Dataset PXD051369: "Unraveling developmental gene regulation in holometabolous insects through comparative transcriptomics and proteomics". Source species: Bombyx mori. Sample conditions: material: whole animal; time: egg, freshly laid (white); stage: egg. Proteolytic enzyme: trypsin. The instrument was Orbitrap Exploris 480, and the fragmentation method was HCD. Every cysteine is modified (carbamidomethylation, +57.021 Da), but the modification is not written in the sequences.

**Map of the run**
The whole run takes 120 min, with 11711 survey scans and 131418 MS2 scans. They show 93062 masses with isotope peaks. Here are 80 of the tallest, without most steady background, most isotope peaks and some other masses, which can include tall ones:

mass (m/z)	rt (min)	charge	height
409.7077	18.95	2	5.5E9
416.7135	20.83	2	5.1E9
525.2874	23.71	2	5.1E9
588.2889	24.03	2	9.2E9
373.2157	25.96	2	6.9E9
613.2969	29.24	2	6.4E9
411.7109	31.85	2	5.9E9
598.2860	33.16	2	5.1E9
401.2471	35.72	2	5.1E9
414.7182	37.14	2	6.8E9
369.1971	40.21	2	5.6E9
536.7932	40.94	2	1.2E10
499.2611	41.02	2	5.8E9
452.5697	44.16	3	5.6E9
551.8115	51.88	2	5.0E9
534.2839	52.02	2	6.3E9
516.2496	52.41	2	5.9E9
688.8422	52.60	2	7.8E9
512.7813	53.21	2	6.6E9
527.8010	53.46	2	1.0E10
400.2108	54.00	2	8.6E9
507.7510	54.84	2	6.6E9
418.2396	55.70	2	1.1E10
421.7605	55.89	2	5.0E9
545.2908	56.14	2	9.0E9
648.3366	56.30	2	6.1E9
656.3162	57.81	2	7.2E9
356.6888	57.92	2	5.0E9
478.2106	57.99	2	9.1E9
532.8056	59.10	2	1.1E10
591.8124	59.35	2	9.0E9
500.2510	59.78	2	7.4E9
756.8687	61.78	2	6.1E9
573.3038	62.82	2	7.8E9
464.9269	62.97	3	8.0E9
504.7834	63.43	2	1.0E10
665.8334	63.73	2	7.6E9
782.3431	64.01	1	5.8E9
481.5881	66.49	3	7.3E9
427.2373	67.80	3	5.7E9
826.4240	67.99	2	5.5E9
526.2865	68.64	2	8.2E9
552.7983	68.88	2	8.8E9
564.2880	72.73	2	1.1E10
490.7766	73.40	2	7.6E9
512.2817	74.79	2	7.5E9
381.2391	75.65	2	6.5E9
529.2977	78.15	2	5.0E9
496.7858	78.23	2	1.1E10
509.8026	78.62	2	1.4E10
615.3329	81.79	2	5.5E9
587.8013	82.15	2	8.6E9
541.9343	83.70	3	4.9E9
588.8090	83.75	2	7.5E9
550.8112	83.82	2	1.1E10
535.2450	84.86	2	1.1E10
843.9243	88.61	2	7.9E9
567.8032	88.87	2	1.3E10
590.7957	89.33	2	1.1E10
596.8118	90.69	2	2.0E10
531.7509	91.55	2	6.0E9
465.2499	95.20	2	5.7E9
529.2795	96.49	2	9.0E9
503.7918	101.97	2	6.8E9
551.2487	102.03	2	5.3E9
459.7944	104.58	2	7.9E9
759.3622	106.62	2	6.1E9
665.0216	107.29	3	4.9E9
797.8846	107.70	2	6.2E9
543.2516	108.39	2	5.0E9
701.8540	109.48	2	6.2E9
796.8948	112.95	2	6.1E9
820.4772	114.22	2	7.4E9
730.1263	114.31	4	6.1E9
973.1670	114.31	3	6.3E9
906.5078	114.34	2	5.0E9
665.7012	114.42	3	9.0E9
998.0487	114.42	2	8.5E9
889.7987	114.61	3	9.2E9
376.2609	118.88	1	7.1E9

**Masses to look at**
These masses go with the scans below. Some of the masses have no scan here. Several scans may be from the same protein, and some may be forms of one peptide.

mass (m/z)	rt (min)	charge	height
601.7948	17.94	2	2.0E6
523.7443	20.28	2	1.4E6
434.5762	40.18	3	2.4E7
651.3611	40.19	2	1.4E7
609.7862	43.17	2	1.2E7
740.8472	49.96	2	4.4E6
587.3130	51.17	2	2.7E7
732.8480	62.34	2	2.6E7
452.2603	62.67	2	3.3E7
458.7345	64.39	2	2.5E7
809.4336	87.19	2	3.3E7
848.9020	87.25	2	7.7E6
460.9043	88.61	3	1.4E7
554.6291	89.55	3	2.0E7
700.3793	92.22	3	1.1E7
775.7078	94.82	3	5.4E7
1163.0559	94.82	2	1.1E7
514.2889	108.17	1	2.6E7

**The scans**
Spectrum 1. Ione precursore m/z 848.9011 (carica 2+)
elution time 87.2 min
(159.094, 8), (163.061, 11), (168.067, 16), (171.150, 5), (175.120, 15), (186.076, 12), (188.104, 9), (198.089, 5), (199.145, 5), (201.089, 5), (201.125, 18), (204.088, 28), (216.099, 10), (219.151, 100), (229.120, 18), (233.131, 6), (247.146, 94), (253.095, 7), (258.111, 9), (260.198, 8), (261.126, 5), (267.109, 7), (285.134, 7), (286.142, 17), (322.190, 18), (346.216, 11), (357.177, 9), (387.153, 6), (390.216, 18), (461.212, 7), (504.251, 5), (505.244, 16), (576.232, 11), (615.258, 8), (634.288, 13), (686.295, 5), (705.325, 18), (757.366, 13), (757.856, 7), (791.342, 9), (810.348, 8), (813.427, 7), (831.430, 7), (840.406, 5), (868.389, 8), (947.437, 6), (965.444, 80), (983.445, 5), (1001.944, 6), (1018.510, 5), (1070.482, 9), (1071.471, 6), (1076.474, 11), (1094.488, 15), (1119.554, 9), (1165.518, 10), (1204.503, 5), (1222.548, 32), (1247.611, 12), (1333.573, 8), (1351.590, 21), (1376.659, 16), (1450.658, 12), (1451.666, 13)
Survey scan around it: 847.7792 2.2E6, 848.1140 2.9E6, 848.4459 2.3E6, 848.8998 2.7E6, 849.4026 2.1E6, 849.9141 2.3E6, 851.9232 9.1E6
Leading candidate: FVVEGAEPYAEDGWK (confidence 99%)
Source protein: MOSC domain-containing protein (692954, A0A8R2RB64)
Matched peaks: 390.22 is y3; 505.24 is y4; 634.29 is y5; 705.33 is y6; 868.39 is y7; 965.44 is y8; 1094.49 is y9; 1165.52 is y10; 1222.55 is y11; 1351.59 is y12; 1450.66 is y13; 247.15 is b2; 346.22 is b3; 947.44 is y8-H2O; 1076.47 is y9-H2O; 1333.57 is y12-H2O; 219.15 is a2; 171.15 is int. VV-CO; 199.15 is int. VV; 201.09 is int. AE; 201.13 is int. VE-CO; 229.12 is int. VE; 233.13 is int. PY-CO; 258.11 is int. EGA; 261.13 is int. PY; 286.14 is int. VEG; 357.18 is int. VEGA; 387.15 is int. EGAE; 576.23 is int. PYAED; 159.09 is imm(W); 1451.67 is y13 isotope

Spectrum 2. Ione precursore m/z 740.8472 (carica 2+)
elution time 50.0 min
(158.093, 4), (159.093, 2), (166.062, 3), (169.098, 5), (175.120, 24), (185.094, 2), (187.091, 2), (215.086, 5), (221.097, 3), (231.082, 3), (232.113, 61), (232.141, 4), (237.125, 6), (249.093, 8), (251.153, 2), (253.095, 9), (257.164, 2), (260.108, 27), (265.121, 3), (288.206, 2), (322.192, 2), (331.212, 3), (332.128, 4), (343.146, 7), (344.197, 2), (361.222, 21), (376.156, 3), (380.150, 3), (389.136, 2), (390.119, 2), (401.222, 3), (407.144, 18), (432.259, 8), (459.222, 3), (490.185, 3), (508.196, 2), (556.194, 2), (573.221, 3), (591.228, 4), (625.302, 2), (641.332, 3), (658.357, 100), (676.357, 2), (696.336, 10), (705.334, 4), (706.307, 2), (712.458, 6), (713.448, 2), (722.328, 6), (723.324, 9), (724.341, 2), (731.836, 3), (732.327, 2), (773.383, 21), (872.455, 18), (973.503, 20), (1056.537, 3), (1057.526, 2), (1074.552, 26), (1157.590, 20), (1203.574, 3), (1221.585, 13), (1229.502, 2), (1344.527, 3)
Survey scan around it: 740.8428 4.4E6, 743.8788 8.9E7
Leading candidate: CVM(ox)TTVDPETGVR (confidence 99%)
Source protein: MOSC domain-containing protein (692954, A0A8R2RB64)
Matched peaks: 175.12 is y1; 331.21 is y3; 432.26 is y4; 658.36 is y6; 773.38 is y7; 872.46 is y8; 973.50 is y9; 1074.55 is y10; 1221.59 is y11; 260.11 is b2; 407.14 is b3; 508.20 is b4; 158.09 is y1-NH3; 257.16 is y2-NH3; 641.33 is y6-NH3; 1056.54 is y10-H2O; 1057.53 is y10-NH3; 1157.59 is y11-CH4SO; 1203.57 is y11-H2O; 343.15 is b3-CH4SO; 389.14 is b3-H2O; 490.19 is b4-H2O; 591.23 is b5-H2O; 232.11 is a2; 731.84 is parent-H2O^2+; 732.33 is parent-NH3^2+; 221.10 is int. M(ox)T-CO; 231.08 is int. M(ox)T-H2O; 249.09 is int. M(ox)T

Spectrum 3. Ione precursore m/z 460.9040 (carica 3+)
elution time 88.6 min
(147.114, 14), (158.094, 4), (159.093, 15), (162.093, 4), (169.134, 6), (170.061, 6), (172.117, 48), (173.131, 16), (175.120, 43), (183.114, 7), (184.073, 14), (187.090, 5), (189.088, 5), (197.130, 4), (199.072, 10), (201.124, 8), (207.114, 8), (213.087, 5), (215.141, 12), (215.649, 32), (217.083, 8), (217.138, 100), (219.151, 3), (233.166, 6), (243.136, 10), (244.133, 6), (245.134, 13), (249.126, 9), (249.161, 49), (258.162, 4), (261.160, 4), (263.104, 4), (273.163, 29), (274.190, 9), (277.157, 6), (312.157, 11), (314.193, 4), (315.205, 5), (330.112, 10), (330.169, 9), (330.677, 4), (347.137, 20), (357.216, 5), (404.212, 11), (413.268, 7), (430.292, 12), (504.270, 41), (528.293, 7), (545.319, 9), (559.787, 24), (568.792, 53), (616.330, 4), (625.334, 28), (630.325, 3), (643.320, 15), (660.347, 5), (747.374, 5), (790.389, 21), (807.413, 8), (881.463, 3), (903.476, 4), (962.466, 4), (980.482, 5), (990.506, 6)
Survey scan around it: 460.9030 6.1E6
Leading candidate: MLESLFDDVRR (confidence 99%)
Source protein: Signal peptidase complex catalytic subunit SEC11 (692977, Q2F5L1)
Matched peaks: 175.12 is y1; 430.29 is y3; 215.65 is y3^2+; 545.32 is y4; 273.16 is y4^2+; 660.35 is y5; 330.68 is y5^2+; 807.41 is y6; 404.21 is y6^2+; 504.27 is y8^2+; 568.79 is y9^2+; 625.33 is y10^2+; 245.13 is b2; 158.09 is y1-NH3; 314.19 is y2-NH3; 413.27 is y3-NH3; 528.29 is y4-NH3; 643.32 is y5-NH3; 790.39 is y6-NH3; 903.48 is y7-NH3; 990.51 is y8-NH3; 559.79 is y9-H2O^2+; 616.33 is y10-H2O^2+; 217.14 is a2; 173.13 is int. SL-CO; 183.11 is int. SL-H2O; 189.09 is int. ES-CO; 199.07 is int. ES-H2O; 201.12 is int. SL; 215.14 is int. LE-CO; 217.08 is int. ES; 233.17 is int. LF-CO; 243.14 is int. LE; 261.16 is int. LF; 263.10 is int. FD; 312.16 is int. LES-H2O; 330.17 is int. LES

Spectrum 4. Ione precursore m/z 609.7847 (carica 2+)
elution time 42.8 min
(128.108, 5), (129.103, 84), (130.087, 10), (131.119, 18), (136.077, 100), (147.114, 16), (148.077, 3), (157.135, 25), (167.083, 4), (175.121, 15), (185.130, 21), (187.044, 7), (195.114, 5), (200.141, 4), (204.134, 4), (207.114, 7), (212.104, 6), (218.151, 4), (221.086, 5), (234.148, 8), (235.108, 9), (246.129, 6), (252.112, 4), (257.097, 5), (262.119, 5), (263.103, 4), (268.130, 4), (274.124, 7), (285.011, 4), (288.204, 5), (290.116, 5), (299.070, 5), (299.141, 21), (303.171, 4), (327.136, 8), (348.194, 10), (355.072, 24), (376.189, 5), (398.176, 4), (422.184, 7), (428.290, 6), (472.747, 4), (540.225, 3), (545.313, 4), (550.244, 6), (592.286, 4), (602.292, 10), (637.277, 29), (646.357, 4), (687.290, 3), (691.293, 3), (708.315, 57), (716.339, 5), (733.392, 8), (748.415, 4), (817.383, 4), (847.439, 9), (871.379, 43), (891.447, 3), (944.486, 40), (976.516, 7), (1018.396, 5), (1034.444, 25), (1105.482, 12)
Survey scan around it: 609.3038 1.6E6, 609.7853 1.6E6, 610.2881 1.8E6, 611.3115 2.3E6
Leading candidate: LAYYASQSCR (confidence 99%)
Source protein: MOSC domain-containing protein (692954, A0A8R2RB64)
Matched peaks: 175.12 is y1; 422.18 is y3; 550.24 is y4; 637.28 is y5; 708.32 is y6; 871.38 is y7; 1034.44 is y8; 1105.48 is y9; 185.13 is b2; 348.19 is b3; 691.29 is y6-NH3; 157.14 is a2; 207.11 is int. AY-CO; 235.11 is int. AY; 299.14 is int. YY-CO; 327.14 is int. YY; 398.18 is int. AYY; 136.08 is imm(Y)

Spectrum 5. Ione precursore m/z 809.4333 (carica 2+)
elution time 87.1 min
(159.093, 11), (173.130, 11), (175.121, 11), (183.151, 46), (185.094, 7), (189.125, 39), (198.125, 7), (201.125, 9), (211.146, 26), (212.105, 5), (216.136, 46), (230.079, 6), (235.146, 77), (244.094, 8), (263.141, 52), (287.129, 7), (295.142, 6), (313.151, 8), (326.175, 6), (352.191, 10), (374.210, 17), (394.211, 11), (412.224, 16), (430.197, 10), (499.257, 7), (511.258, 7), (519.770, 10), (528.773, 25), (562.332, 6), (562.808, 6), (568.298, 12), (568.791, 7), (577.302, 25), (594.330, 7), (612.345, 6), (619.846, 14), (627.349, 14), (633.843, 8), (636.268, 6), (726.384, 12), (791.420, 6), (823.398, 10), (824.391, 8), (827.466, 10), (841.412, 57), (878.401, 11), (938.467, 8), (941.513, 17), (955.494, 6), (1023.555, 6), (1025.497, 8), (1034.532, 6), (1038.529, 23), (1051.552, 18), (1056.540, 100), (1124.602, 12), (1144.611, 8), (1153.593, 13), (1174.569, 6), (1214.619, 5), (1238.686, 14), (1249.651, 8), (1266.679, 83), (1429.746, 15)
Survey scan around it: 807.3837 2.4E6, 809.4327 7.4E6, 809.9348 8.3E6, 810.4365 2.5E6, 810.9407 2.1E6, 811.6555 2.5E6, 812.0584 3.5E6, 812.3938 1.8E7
Leading candidate: SKPGGTVSLNDPIYVA (confidence 99%)
Source protein: MOSC domain-containing protein (692954, A0A8R2RB64)
Matched peaks: 189.13 is y2; 352.19 is y3; 562.33 is y5; 216.14 is b2; 627.35 is b7; 827.47 is b9; 941.51 is b10; 1056.54 is b11; 528.77 is b11^2+; 1153.59 is b12; 577.30 is b12^2+; 1266.68 is b13; 633.84 is b13^2+; 1429.75 is b14; 198.13 is b2-H2O; 511.26 is b6-NH3; 1038.53 is b11-H2O; 519.77 is b11-H2O^2+; 568.30 is b12-H2O^2+; 568.79 is b12-NH3^2+; 1249.65 is b13-NH3; 1238.69 is a13; 173.13 is int. TV-CO; 183.15 is int. PI-CO; 201.13 is int. TV; 211.15 is int. PI; 212.11 is int. PGG; 230.08 is int. ND; 235.15 is int. YV-CO; 263.14 is int. YV; 313.15 is int. PGGT; 326.18 is int. DPI; 374.21 is int. PIY; 412.22 is int. PGGTV; 430.20 is int. SLND; 499.26 is int. PGGTVS

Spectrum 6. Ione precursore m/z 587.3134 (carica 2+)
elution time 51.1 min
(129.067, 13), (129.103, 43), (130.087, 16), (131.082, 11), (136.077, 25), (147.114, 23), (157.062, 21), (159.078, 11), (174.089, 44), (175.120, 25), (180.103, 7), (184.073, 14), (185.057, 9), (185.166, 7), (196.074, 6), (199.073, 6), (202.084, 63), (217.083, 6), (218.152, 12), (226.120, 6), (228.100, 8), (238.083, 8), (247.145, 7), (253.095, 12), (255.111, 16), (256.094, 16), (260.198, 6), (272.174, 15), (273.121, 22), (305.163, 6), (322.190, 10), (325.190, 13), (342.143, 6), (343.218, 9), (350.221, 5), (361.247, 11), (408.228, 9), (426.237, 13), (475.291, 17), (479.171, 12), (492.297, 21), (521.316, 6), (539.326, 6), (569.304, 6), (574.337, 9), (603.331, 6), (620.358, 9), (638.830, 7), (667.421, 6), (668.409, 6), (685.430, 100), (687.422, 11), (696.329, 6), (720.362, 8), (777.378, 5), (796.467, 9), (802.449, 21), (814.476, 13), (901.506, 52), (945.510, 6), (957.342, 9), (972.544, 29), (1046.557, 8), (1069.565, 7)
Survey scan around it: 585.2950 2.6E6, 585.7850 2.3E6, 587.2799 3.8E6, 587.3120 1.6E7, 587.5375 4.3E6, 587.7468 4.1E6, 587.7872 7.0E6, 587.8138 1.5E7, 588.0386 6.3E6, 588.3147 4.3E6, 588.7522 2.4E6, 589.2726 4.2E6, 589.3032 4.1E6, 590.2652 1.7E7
Leading candidate: NSASEPLNTLK (confidence 99%)
Source protein: MOSC domain-containing protein (692954, A0A8R2RB64)
Matched peaks: 147.11 is y1; 260.20 is y2; 361.25 is y3; 475.29 is y4; 685.43 is y6; 343.22 is y6^2+; 814.48 is y7; 901.51 is y8; 972.54 is y9; 202.08 is b2; 273.12 is b3; 129.10 is y1-H2O; 130.09 is y1-NH3; 667.42 is y6-H2O; 668.41 is y6-NH3; 796.47 is y7-H2O; 184.07 is b2-H2O; 185.06 is b2-NH3; 255.11 is b3-H2O; 256.09 is b3-NH3; 342.14 is b4-H2O; 174.09 is a2; 131.08 is int. SA-CO; 159.08 is int. SA; 199.07 is int. SE-H2O; 217.08 is int. SE; 325.19 is int. PLN; 426.24 is int. PLNT; 539.33 is int. PLNTL

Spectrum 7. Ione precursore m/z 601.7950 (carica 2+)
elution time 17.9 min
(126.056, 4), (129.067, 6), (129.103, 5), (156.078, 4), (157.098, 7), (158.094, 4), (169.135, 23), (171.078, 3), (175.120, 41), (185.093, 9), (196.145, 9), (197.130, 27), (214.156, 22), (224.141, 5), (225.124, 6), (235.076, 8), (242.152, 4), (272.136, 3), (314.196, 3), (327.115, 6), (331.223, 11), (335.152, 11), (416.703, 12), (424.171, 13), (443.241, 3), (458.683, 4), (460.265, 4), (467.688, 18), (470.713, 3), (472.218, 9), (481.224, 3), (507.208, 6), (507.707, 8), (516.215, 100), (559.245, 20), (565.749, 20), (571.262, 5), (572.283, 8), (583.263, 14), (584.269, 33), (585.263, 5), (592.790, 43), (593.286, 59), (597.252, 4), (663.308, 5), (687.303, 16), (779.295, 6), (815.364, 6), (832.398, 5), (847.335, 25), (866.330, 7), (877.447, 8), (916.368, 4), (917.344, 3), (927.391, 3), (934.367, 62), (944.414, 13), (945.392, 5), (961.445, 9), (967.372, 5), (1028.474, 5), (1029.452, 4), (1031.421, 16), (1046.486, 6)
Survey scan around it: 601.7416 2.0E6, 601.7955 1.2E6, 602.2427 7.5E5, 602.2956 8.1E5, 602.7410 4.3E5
Leading candidate: QIENEEERR (confidence 98%)
Source protein: MOSC domain-containing protein (692954, A0A8R2RB64)
Matched peaks: 175.12 is y1; 331.22 is y2; 460.27 is y3; 832.40 is y6; 416.70 is y6^2+; 961.45 is y7; 481.22 is y7^2+; 242.15 is b2; 1028.47 is b8; 158.09 is y1-NH3; 314.20 is y2-NH3; 443.24 is y3-NH3; 572.28 is y4-NH3; 815.36 is y6-NH3; 944.41 is y7-NH3; 472.22 is y7-H2O^2+; 224.14 is b2-H2O; 225.12 is b2-NH3; 597.25 is b5-NH3; 214.16 is a2; 592.79 is parent-H2O^2+; 593.29 is parent-NH3^2+

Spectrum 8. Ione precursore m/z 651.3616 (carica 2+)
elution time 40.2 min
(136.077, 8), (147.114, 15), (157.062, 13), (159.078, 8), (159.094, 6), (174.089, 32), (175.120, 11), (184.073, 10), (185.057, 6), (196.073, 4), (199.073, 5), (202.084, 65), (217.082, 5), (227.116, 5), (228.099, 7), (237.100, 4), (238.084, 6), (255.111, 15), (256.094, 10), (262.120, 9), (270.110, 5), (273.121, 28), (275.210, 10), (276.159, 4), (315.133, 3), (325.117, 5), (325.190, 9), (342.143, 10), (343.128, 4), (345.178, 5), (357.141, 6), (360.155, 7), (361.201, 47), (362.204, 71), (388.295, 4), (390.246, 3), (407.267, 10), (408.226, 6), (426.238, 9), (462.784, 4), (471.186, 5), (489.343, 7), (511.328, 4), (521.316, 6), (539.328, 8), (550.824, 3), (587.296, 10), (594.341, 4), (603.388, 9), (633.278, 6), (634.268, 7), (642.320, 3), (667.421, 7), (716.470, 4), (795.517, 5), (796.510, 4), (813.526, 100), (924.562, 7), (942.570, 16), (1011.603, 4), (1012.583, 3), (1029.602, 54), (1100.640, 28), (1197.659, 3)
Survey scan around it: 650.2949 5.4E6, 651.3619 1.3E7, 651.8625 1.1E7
Compared with scan 6, the neutral mass is about 128.10 Da heavier. Shared peaks include that scan's b2, b3 and y1. Shifted by that mass, divided by the ion's charge: scan 6's y2 to 388.30 (y3 here), y3 to 489.34 (y4 here), y4 to 603.39 (y5 here), y6 to 813.53 (y7 here), y6^2+ to 407.27 (y7^2+ here).
Leading candidate: NSASEPLNTLKK (confidence 99%)
Source protein: MOSC domain-containing protein (692954, A0A8R2RB64)
Matched peaks: 147.11 is y1; 275.21 is y2; 388.30 is y3; 489.34 is y4; 603.39 is y5; 716.47 is y6; 813.53 is y7; 407.27 is y7^2+; 942.57 is y8; 1029.60 is y9; 1100.64 is y10; 550.82 is y10^2+; 594.34 is y11^2+; 202.08 is b2; 273.12 is b3; 360.16 is b4; 795.52 is y7-H2O; 924.56 is y8-H2O; 462.78 is y8-H2O^2+; 1012.58 is y9-NH3; 184.07 is b2-H2O; 185.06 is b2-NH3; 255.11 is b3-H2O; 256.09 is b3-NH3; 342.14 is b4-H2O; 343.13 is b4-NH3; 471.19 is b5-H2O; 174.09 is a2; 159.08 is int. SA; 199.07 is int. SE-H2O; 217.08 is int. SE; 325.19 is int. PLN; 426.24 is int. PLNT; 667.42 is int. PLNTLK

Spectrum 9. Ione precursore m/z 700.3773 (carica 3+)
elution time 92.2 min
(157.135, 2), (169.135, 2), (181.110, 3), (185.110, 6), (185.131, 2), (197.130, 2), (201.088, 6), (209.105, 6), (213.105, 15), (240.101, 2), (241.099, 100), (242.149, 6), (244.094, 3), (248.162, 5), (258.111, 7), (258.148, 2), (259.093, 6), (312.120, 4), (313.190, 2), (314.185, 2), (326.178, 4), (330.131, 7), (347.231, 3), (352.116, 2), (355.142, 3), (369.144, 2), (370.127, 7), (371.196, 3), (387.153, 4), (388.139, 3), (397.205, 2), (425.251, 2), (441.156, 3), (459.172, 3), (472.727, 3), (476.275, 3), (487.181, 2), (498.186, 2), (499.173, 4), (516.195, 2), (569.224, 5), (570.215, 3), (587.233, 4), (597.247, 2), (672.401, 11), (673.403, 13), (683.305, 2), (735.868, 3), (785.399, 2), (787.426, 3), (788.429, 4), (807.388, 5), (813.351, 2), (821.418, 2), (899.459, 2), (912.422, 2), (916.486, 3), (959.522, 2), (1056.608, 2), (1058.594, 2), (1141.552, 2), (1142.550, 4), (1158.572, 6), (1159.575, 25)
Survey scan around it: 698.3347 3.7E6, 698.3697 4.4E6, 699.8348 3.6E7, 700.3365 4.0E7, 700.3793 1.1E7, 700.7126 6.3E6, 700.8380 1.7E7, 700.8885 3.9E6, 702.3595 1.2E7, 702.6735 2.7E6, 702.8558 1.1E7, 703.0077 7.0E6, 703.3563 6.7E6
Leading candidate: HAQMEPLHVNLAEVAALQK (confidence 90%)
Source protein: MOSC domain-containing protein (692954, A0A8R2RB64)
Matched peaks: 1056.61 is y10; 209.11 is b2; 597.25 is b5; 807.39 is b7; 472.73 is b8^2+; 735.87 is b13^2+; 785.40 is b14^2+; 258.15 is y2-NH3; 181.11 is a2

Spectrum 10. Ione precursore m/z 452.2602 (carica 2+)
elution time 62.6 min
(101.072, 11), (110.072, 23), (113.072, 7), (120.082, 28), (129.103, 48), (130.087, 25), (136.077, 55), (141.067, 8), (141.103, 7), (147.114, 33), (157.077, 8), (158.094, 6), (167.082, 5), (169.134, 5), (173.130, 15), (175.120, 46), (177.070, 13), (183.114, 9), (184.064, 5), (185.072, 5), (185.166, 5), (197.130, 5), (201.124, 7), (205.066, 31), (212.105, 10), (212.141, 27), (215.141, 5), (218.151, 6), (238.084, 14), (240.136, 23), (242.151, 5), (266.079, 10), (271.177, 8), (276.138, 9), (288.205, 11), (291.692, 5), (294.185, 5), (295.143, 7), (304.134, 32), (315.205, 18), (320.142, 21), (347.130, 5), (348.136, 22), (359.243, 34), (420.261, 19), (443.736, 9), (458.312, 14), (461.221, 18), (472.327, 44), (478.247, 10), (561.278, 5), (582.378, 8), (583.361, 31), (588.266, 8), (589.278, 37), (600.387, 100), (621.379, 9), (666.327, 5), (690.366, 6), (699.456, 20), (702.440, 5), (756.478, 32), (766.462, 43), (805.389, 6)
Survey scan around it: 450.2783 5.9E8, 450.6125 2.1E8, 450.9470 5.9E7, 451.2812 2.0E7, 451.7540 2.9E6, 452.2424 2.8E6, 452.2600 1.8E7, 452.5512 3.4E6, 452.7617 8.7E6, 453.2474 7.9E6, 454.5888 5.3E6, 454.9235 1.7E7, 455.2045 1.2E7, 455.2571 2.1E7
Leading candidate: M(ox)GVQLALR (confidence 99%)
Source protein: MOSC domain-containing protein (692954, A0A8R2RB64)
Matched peaks: 175.12 is y1; 288.21 is y2; 359.24 is y3; 472.33 is y4; 600.39 is y5; 699.46 is y6; 756.48 is y7; 205.07 is b2; 304.13 is b3; 158.09 is y1-NH3; 271.18 is y2-NH3; 583.36 is y5-NH3; 141.07 is b2-CH4SO; 240.14 is b3-CH4SO; 177.07 is a2; 276.14 is a3; 420.26 is parent-CH4SO^2+; 101.07 is imm(Q)

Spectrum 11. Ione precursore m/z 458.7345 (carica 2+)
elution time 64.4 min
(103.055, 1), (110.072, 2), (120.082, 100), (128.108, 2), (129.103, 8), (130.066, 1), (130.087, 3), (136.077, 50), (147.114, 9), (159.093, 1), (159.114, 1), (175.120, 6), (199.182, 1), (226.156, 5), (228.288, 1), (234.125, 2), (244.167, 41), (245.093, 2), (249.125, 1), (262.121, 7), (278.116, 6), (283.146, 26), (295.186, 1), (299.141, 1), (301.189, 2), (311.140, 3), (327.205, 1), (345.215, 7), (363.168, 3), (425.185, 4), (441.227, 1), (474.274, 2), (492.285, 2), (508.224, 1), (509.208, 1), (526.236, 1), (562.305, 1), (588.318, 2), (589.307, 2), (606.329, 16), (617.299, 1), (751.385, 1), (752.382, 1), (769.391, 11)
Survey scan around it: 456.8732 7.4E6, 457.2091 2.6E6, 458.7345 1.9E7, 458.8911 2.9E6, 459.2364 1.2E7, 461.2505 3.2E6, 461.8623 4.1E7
Leading candidate: FYNFTPK (confidence 99%)
Source protein: MOSC domain-containing protein (692954, A0A8R2RB64)
Matched peaks: 147.11 is y1; 244.17 is y2; 345.22 is y3; 492.29 is y4; 606.33 is y5; 769.39 is y6; 311.14 is b2; 425.19 is b3; 129.10 is y1-H2O; 130.09 is y1-NH3; 226.16 is y2-H2O; 327.21 is y3-H2O; 474.27 is y4-H2O; 588.32 is y5-H2O; 589.31 is y5-NH3; 751.39 is y6-H2O; 283.15 is a2; 234.13 is int. NF-CO; 249.13 is int. FT; 262.12 is int. NF; 278.12 is int. YN; 363.17 is int. NFT; 526.24 is int. YNFT; 120.08 is imm(F); 136.08 is imm(Y)

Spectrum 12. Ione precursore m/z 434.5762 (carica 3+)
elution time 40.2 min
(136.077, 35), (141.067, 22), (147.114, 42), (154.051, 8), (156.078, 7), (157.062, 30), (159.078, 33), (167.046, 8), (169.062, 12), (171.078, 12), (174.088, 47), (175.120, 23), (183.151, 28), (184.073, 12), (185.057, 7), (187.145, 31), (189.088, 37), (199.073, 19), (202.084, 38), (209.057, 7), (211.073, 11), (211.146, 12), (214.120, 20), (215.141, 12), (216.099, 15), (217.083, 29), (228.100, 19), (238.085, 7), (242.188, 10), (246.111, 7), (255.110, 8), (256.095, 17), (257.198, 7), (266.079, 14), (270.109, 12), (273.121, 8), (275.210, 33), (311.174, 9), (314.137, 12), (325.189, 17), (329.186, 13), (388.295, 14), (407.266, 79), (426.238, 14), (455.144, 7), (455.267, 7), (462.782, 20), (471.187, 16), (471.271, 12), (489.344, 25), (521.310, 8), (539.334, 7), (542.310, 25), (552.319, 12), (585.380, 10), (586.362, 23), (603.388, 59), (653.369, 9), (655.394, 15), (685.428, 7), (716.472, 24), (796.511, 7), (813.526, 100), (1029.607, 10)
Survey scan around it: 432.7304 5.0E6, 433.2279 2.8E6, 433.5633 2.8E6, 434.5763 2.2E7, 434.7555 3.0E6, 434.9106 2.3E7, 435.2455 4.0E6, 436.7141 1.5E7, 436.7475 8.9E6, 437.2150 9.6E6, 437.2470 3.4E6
Same neutral mass as scan 8, at another charge and at about the same time. The peaks in common include scan 8's y2, y3, y4, y5, y6, y7, y7^2+ and y9.
Leading candidate: NSASEPLNTLKK (confidence 99%)
Source protein: MOSC domain-containing protein (692954, A0A8R2RB64)
Matched peaks: 147.11 is y1; 275.21 is y2; 388.30 is y3; 489.34 is y4; 603.39 is y5; 716.47 is y6; 813.53 is y7; 407.27 is y7^2+; 1029.61 is y9; 202.08 is b2; 273.12 is b3; 257.20 is y2-H2O; 585.38 is y5-H2O; 586.36 is y5-NH3; 462.78 is y8-H2O^2+; 542.31 is y10-NH3^2+; 184.07 is b2-H2O; 185.06 is b2-NH3; 255.11 is b3-H2O; 256.10 is b3-NH3; 471.19 is b5-H2O; 174.09 is a2; 141.07 is int. SA-H2O; 159.08 is int. SA; 183.15 is int. PL-CO; 187.15 is int. TL-CO; 189.09 is int. SE-CO; 199.07 is int. SE-H2O; 211.15 is int. PL; 215.14 is int. TL; 216.10 is int. NT; 217.08 is int. SE; 228.10 is int. SAS-H2O; 242.19 is int. LK; 246.11 is int. SAS; 311.17 is int. LNT-H2O; 314.14 is int. SEP; 325.19 is int. PLN; 329.19 is int. LNT; 426.24 is int. PLNT

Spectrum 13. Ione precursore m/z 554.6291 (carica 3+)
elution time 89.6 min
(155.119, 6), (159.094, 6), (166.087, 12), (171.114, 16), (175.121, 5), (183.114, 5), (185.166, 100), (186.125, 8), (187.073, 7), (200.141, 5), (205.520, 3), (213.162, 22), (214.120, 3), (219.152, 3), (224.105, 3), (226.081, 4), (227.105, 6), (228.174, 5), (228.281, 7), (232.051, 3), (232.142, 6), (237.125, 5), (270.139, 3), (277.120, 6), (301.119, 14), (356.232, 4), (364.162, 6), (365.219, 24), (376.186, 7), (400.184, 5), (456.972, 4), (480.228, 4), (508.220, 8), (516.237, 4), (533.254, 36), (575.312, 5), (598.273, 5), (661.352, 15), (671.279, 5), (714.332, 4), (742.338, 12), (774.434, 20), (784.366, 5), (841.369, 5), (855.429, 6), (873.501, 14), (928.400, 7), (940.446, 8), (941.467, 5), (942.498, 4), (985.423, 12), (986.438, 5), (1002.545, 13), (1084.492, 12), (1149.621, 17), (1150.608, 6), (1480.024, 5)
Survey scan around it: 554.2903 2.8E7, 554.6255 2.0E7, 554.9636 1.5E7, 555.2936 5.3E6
Leading candidate: IGENVFEVIKPCTR (confidence 99%)
Source protein: MOSC domain-containing protein (692954, A0A8R2RB64)
Matched peaks: 175.12 is y1; 533.25 is y4; 661.35 is y5; 774.43 is y6; 873.50 is y7; 1002.55 is y8; 1149.62 is y9; 575.31 is y9^2+; 171.11 is b2; 301.12 is int. GEN; 376.19 is int. VFE; 400.18 is int. GENV

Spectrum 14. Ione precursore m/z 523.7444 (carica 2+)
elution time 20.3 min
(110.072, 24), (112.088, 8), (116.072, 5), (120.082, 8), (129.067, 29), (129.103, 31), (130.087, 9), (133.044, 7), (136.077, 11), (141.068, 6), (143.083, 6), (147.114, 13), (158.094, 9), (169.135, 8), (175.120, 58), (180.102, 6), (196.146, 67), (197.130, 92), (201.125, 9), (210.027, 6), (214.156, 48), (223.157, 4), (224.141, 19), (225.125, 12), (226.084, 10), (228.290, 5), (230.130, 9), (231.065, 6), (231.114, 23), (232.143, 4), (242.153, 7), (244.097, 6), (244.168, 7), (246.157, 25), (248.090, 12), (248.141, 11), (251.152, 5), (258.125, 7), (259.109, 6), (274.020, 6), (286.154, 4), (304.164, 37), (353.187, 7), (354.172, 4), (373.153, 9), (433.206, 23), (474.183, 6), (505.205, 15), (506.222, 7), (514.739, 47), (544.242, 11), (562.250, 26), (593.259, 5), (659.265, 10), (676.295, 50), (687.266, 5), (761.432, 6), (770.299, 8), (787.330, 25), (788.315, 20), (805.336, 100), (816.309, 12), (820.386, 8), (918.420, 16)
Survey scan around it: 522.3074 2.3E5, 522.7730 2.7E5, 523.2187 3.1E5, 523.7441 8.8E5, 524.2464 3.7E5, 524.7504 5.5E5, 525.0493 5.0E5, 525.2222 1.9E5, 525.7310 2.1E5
Against scan 7, the neutral mass is about 156.10 Da lighter. Shared peaks include scan 7's b2 and y1. Moved by the same mass: scan 7's y3 to 304.16 (y2 here), y6 to 676.30 (y5 here), y7 to 805.34 (y6 here).
Leading candidate: QIENEEER (confidence 99%)
Source protein: MOSC domain-containing protein (692954, A0A8R2RB64)
Matched peaks: 175.12 is y1; 304.16 is y2; 433.21 is y3; 562.25 is y4; 676.30 is y5; 805.34 is y6; 918.42 is y7; 242.15 is b2; 158.09 is y1-NH3; 286.15 is y2-H2O; 544.24 is y4-H2O; 659.27 is y5-NH3; 787.33 is y6-H2O; 788.32 is y6-NH3; 224.14 is b2-H2O; 225.13 is b2-NH3; 353.19 is b3-H2O; 354.17 is b3-NH3; 214.16 is a2; 514.74 is parent-H2O^2+; 226.08 is int. EN-H2O; 244.10 is int. EN; 112.09 is imm(R-NH3)

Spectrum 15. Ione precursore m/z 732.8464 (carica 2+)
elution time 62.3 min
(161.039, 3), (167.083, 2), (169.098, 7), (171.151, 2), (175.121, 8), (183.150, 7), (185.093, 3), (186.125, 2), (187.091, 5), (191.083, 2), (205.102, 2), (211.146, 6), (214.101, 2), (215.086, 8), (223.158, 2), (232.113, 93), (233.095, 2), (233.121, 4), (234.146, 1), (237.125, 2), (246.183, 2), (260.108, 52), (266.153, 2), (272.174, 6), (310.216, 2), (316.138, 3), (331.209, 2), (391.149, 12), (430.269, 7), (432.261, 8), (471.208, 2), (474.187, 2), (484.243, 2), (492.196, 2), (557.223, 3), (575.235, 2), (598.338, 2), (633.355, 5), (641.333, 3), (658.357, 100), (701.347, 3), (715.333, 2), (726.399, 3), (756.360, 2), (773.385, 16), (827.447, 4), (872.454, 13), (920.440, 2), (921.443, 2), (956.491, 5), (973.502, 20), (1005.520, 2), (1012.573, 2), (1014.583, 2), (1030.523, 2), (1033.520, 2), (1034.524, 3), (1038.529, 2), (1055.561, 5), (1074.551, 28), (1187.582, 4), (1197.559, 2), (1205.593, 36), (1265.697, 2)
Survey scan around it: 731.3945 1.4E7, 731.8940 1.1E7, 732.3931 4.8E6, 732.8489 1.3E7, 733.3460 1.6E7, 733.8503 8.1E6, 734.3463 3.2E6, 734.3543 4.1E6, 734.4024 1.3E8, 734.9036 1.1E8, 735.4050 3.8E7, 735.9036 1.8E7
Against scan 2, the neutral mass is about 16.00 Da lighter. Recurring here: that scan's y1, y3, y4, y6, y7, y8, y9 and y10. Shifted by that mass: scan 2's b3 to 391.15, b4 to 492.20, y11 to 1205.59.
Leading candidate: CVMTTVDPETGVR (confidence 99%)
Source protein: MOSC domain-containing protein (692954, A0A8R2RB64)
Matched peaks: 175.12 is y1; 331.21 is y3; 432.26 is y4; 658.36 is y6; 773.39 is y7; 872.45 is y8; 973.50 is y9; 1074.55 is y10; 1205.59 is y11; 260.11 is b2; 391.15 is b3; 492.20 is b4; 641.33 is y6-NH3; 756.36 is y7-NH3; 1187.58 is y11-H2O; 474.19 is b4-H2O; 575.24 is b5-H2O; 232.11 is a2; 484.24 is int. PETGV

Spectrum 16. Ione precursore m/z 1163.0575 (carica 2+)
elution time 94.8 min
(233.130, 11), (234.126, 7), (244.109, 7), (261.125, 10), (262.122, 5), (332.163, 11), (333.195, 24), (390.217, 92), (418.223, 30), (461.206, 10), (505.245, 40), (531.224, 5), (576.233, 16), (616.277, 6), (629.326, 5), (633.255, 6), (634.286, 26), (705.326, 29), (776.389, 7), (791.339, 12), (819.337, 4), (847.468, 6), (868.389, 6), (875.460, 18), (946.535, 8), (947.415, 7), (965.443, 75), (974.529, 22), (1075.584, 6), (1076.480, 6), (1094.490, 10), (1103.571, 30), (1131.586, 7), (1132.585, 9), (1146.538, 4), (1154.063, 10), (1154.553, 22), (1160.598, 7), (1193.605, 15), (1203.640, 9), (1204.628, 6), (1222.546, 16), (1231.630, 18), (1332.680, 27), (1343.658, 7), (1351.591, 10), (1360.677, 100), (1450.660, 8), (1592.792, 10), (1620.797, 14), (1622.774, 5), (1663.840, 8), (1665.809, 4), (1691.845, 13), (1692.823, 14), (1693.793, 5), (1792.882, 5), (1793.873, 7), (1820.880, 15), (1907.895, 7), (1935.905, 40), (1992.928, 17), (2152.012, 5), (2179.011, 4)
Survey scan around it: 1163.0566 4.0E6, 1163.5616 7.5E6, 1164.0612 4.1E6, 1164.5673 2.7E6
Compared with scan 1, this peptide measures about 628.31 Da heavier. The peaks in common include scan 1's y5, y6, y7, y8, y9, y11, y12 and y13. Moved by the same mass: that scan's b2 to 875.46 (b7 here), b3 to 974.53 (b8 here).
Leading candidate: NFRPNFVVEGAEPYAEDGWK (confidence 99%)
Source protein: MOSC domain-containing protein (692954, A0A8R2RB64)
Matched peaks: 333.20 is y2; 390.22 is y3; 505.25 is y4; 634.29 is y5; 705.33 is y6; 868.39 is y7; 965.44 is y8; 1094.49 is y9; 1222.55 is y11; 1351.59 is y12; 1450.66 is y13; 1907.90 is y17; 262.12 is b2; 418.22 is b3; 629.33 is b5; 776.39 is b6; 875.46 is b7; 974.53 is b8; 1103.57 is b9; 1160.60 is b10; 1231.63 is b11; 1360.68 is b12; 1620.80 is b14; 1691.85 is b15; 1820.88 is b16; 1935.91 is b17; 1992.93 is b18; 2179.01 is b19; 616.28 is y5-H2O; 1076.48 is y9-H2O; 244.11 is b2-H2O; 1343.66 is b12-NH3; 234.13 is a2; 847.47 is a7; 946.54 is a8; 1075.58 is a9; 1203.64 is a11; 1332.68 is a12; 1592.79 is a14; 1663.84 is a15; 1792.88 is a16; 1154.06 is parent-H2O^2+; 1154.55 is parent-NH3^2+; 233.13 is int. PY-CO; 261.13 is int. PY; 332.16 is int. PYA; 461.21 is int. AEPY; 576.23 is int. PYAED; 633.26 is int. PYAEDG; 1793.87 is a16 isotope

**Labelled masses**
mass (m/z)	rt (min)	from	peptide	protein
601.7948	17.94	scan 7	QIENEEERR	MOSC domain-containing protein (A0A8R2RB64)
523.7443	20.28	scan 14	QIENEEER	MOSC domain-containing protein (A0A8R2RB64)
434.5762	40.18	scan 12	NSASEPLNTLKK	MOSC domain-containing protein (A0A8R2RB64)
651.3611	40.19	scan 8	NSASEPLNTLKK	MOSC domain-containing protein (A0A8R2RB64)
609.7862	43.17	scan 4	LAYYASQSCR	MOSC domain-containing protein (A0A8R2RB64)
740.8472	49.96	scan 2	CVM(ox)TTVDPETGVR	MOSC domain-containing protein (A0A8R2RB64)
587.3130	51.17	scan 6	NSASEPLNTLK	MOSC domain-containing protein (A0A8R2RB64)
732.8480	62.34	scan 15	CVMTTVDPETGVR	MOSC domain-containing protein (A0A8R2RB64)
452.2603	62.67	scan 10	M(ox)GVQLALR	MOSC domain-containing protein (A0A8R2RB64)
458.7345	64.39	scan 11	FYNFTPK	MOSC domain-containing protein (A0A8R2RB64)
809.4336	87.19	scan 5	SKPGGTVSLNDPIYVA	MOSC domain-containing protein (A0A8R2RB64)
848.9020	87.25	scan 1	FVVEGAEPYAEDGWK	MOSC domain-containing protein (A0A8R2RB64)
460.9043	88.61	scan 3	MLESLFDDVRR	Signal peptidase complex catalytic subunit SEC11 (Q2F5L1)
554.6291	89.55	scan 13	IGENVFEVIKPCTR	MOSC domain-containing protein (A0A8R2RB64)
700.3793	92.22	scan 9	HAQMEPLHVNLAEVAALQK	MOSC domain-containing protein (A0A8R2RB64)
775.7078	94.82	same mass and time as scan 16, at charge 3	NFRPNFVVEGAEPYAEDGWK	MOSC domain-containing protein (A0A8R2RB64)
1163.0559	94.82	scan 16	NFRPNFVVEGAEPYAEDGWK	MOSC domain-containing protein (A0A8R2RB64)
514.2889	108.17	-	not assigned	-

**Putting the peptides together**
- Scans 1, 2, 4, 5, 6, 7, 8, 9, 10, 11, 12, 13, 14, 15 and 16: 13 peptides of MOSC domain-containing protein (692954, A0A8R2RB64). These scans cover residues 120-138, 175-184, 193-199, 235-254, 258-296, 299-307 and 315-338 of its 338 residues.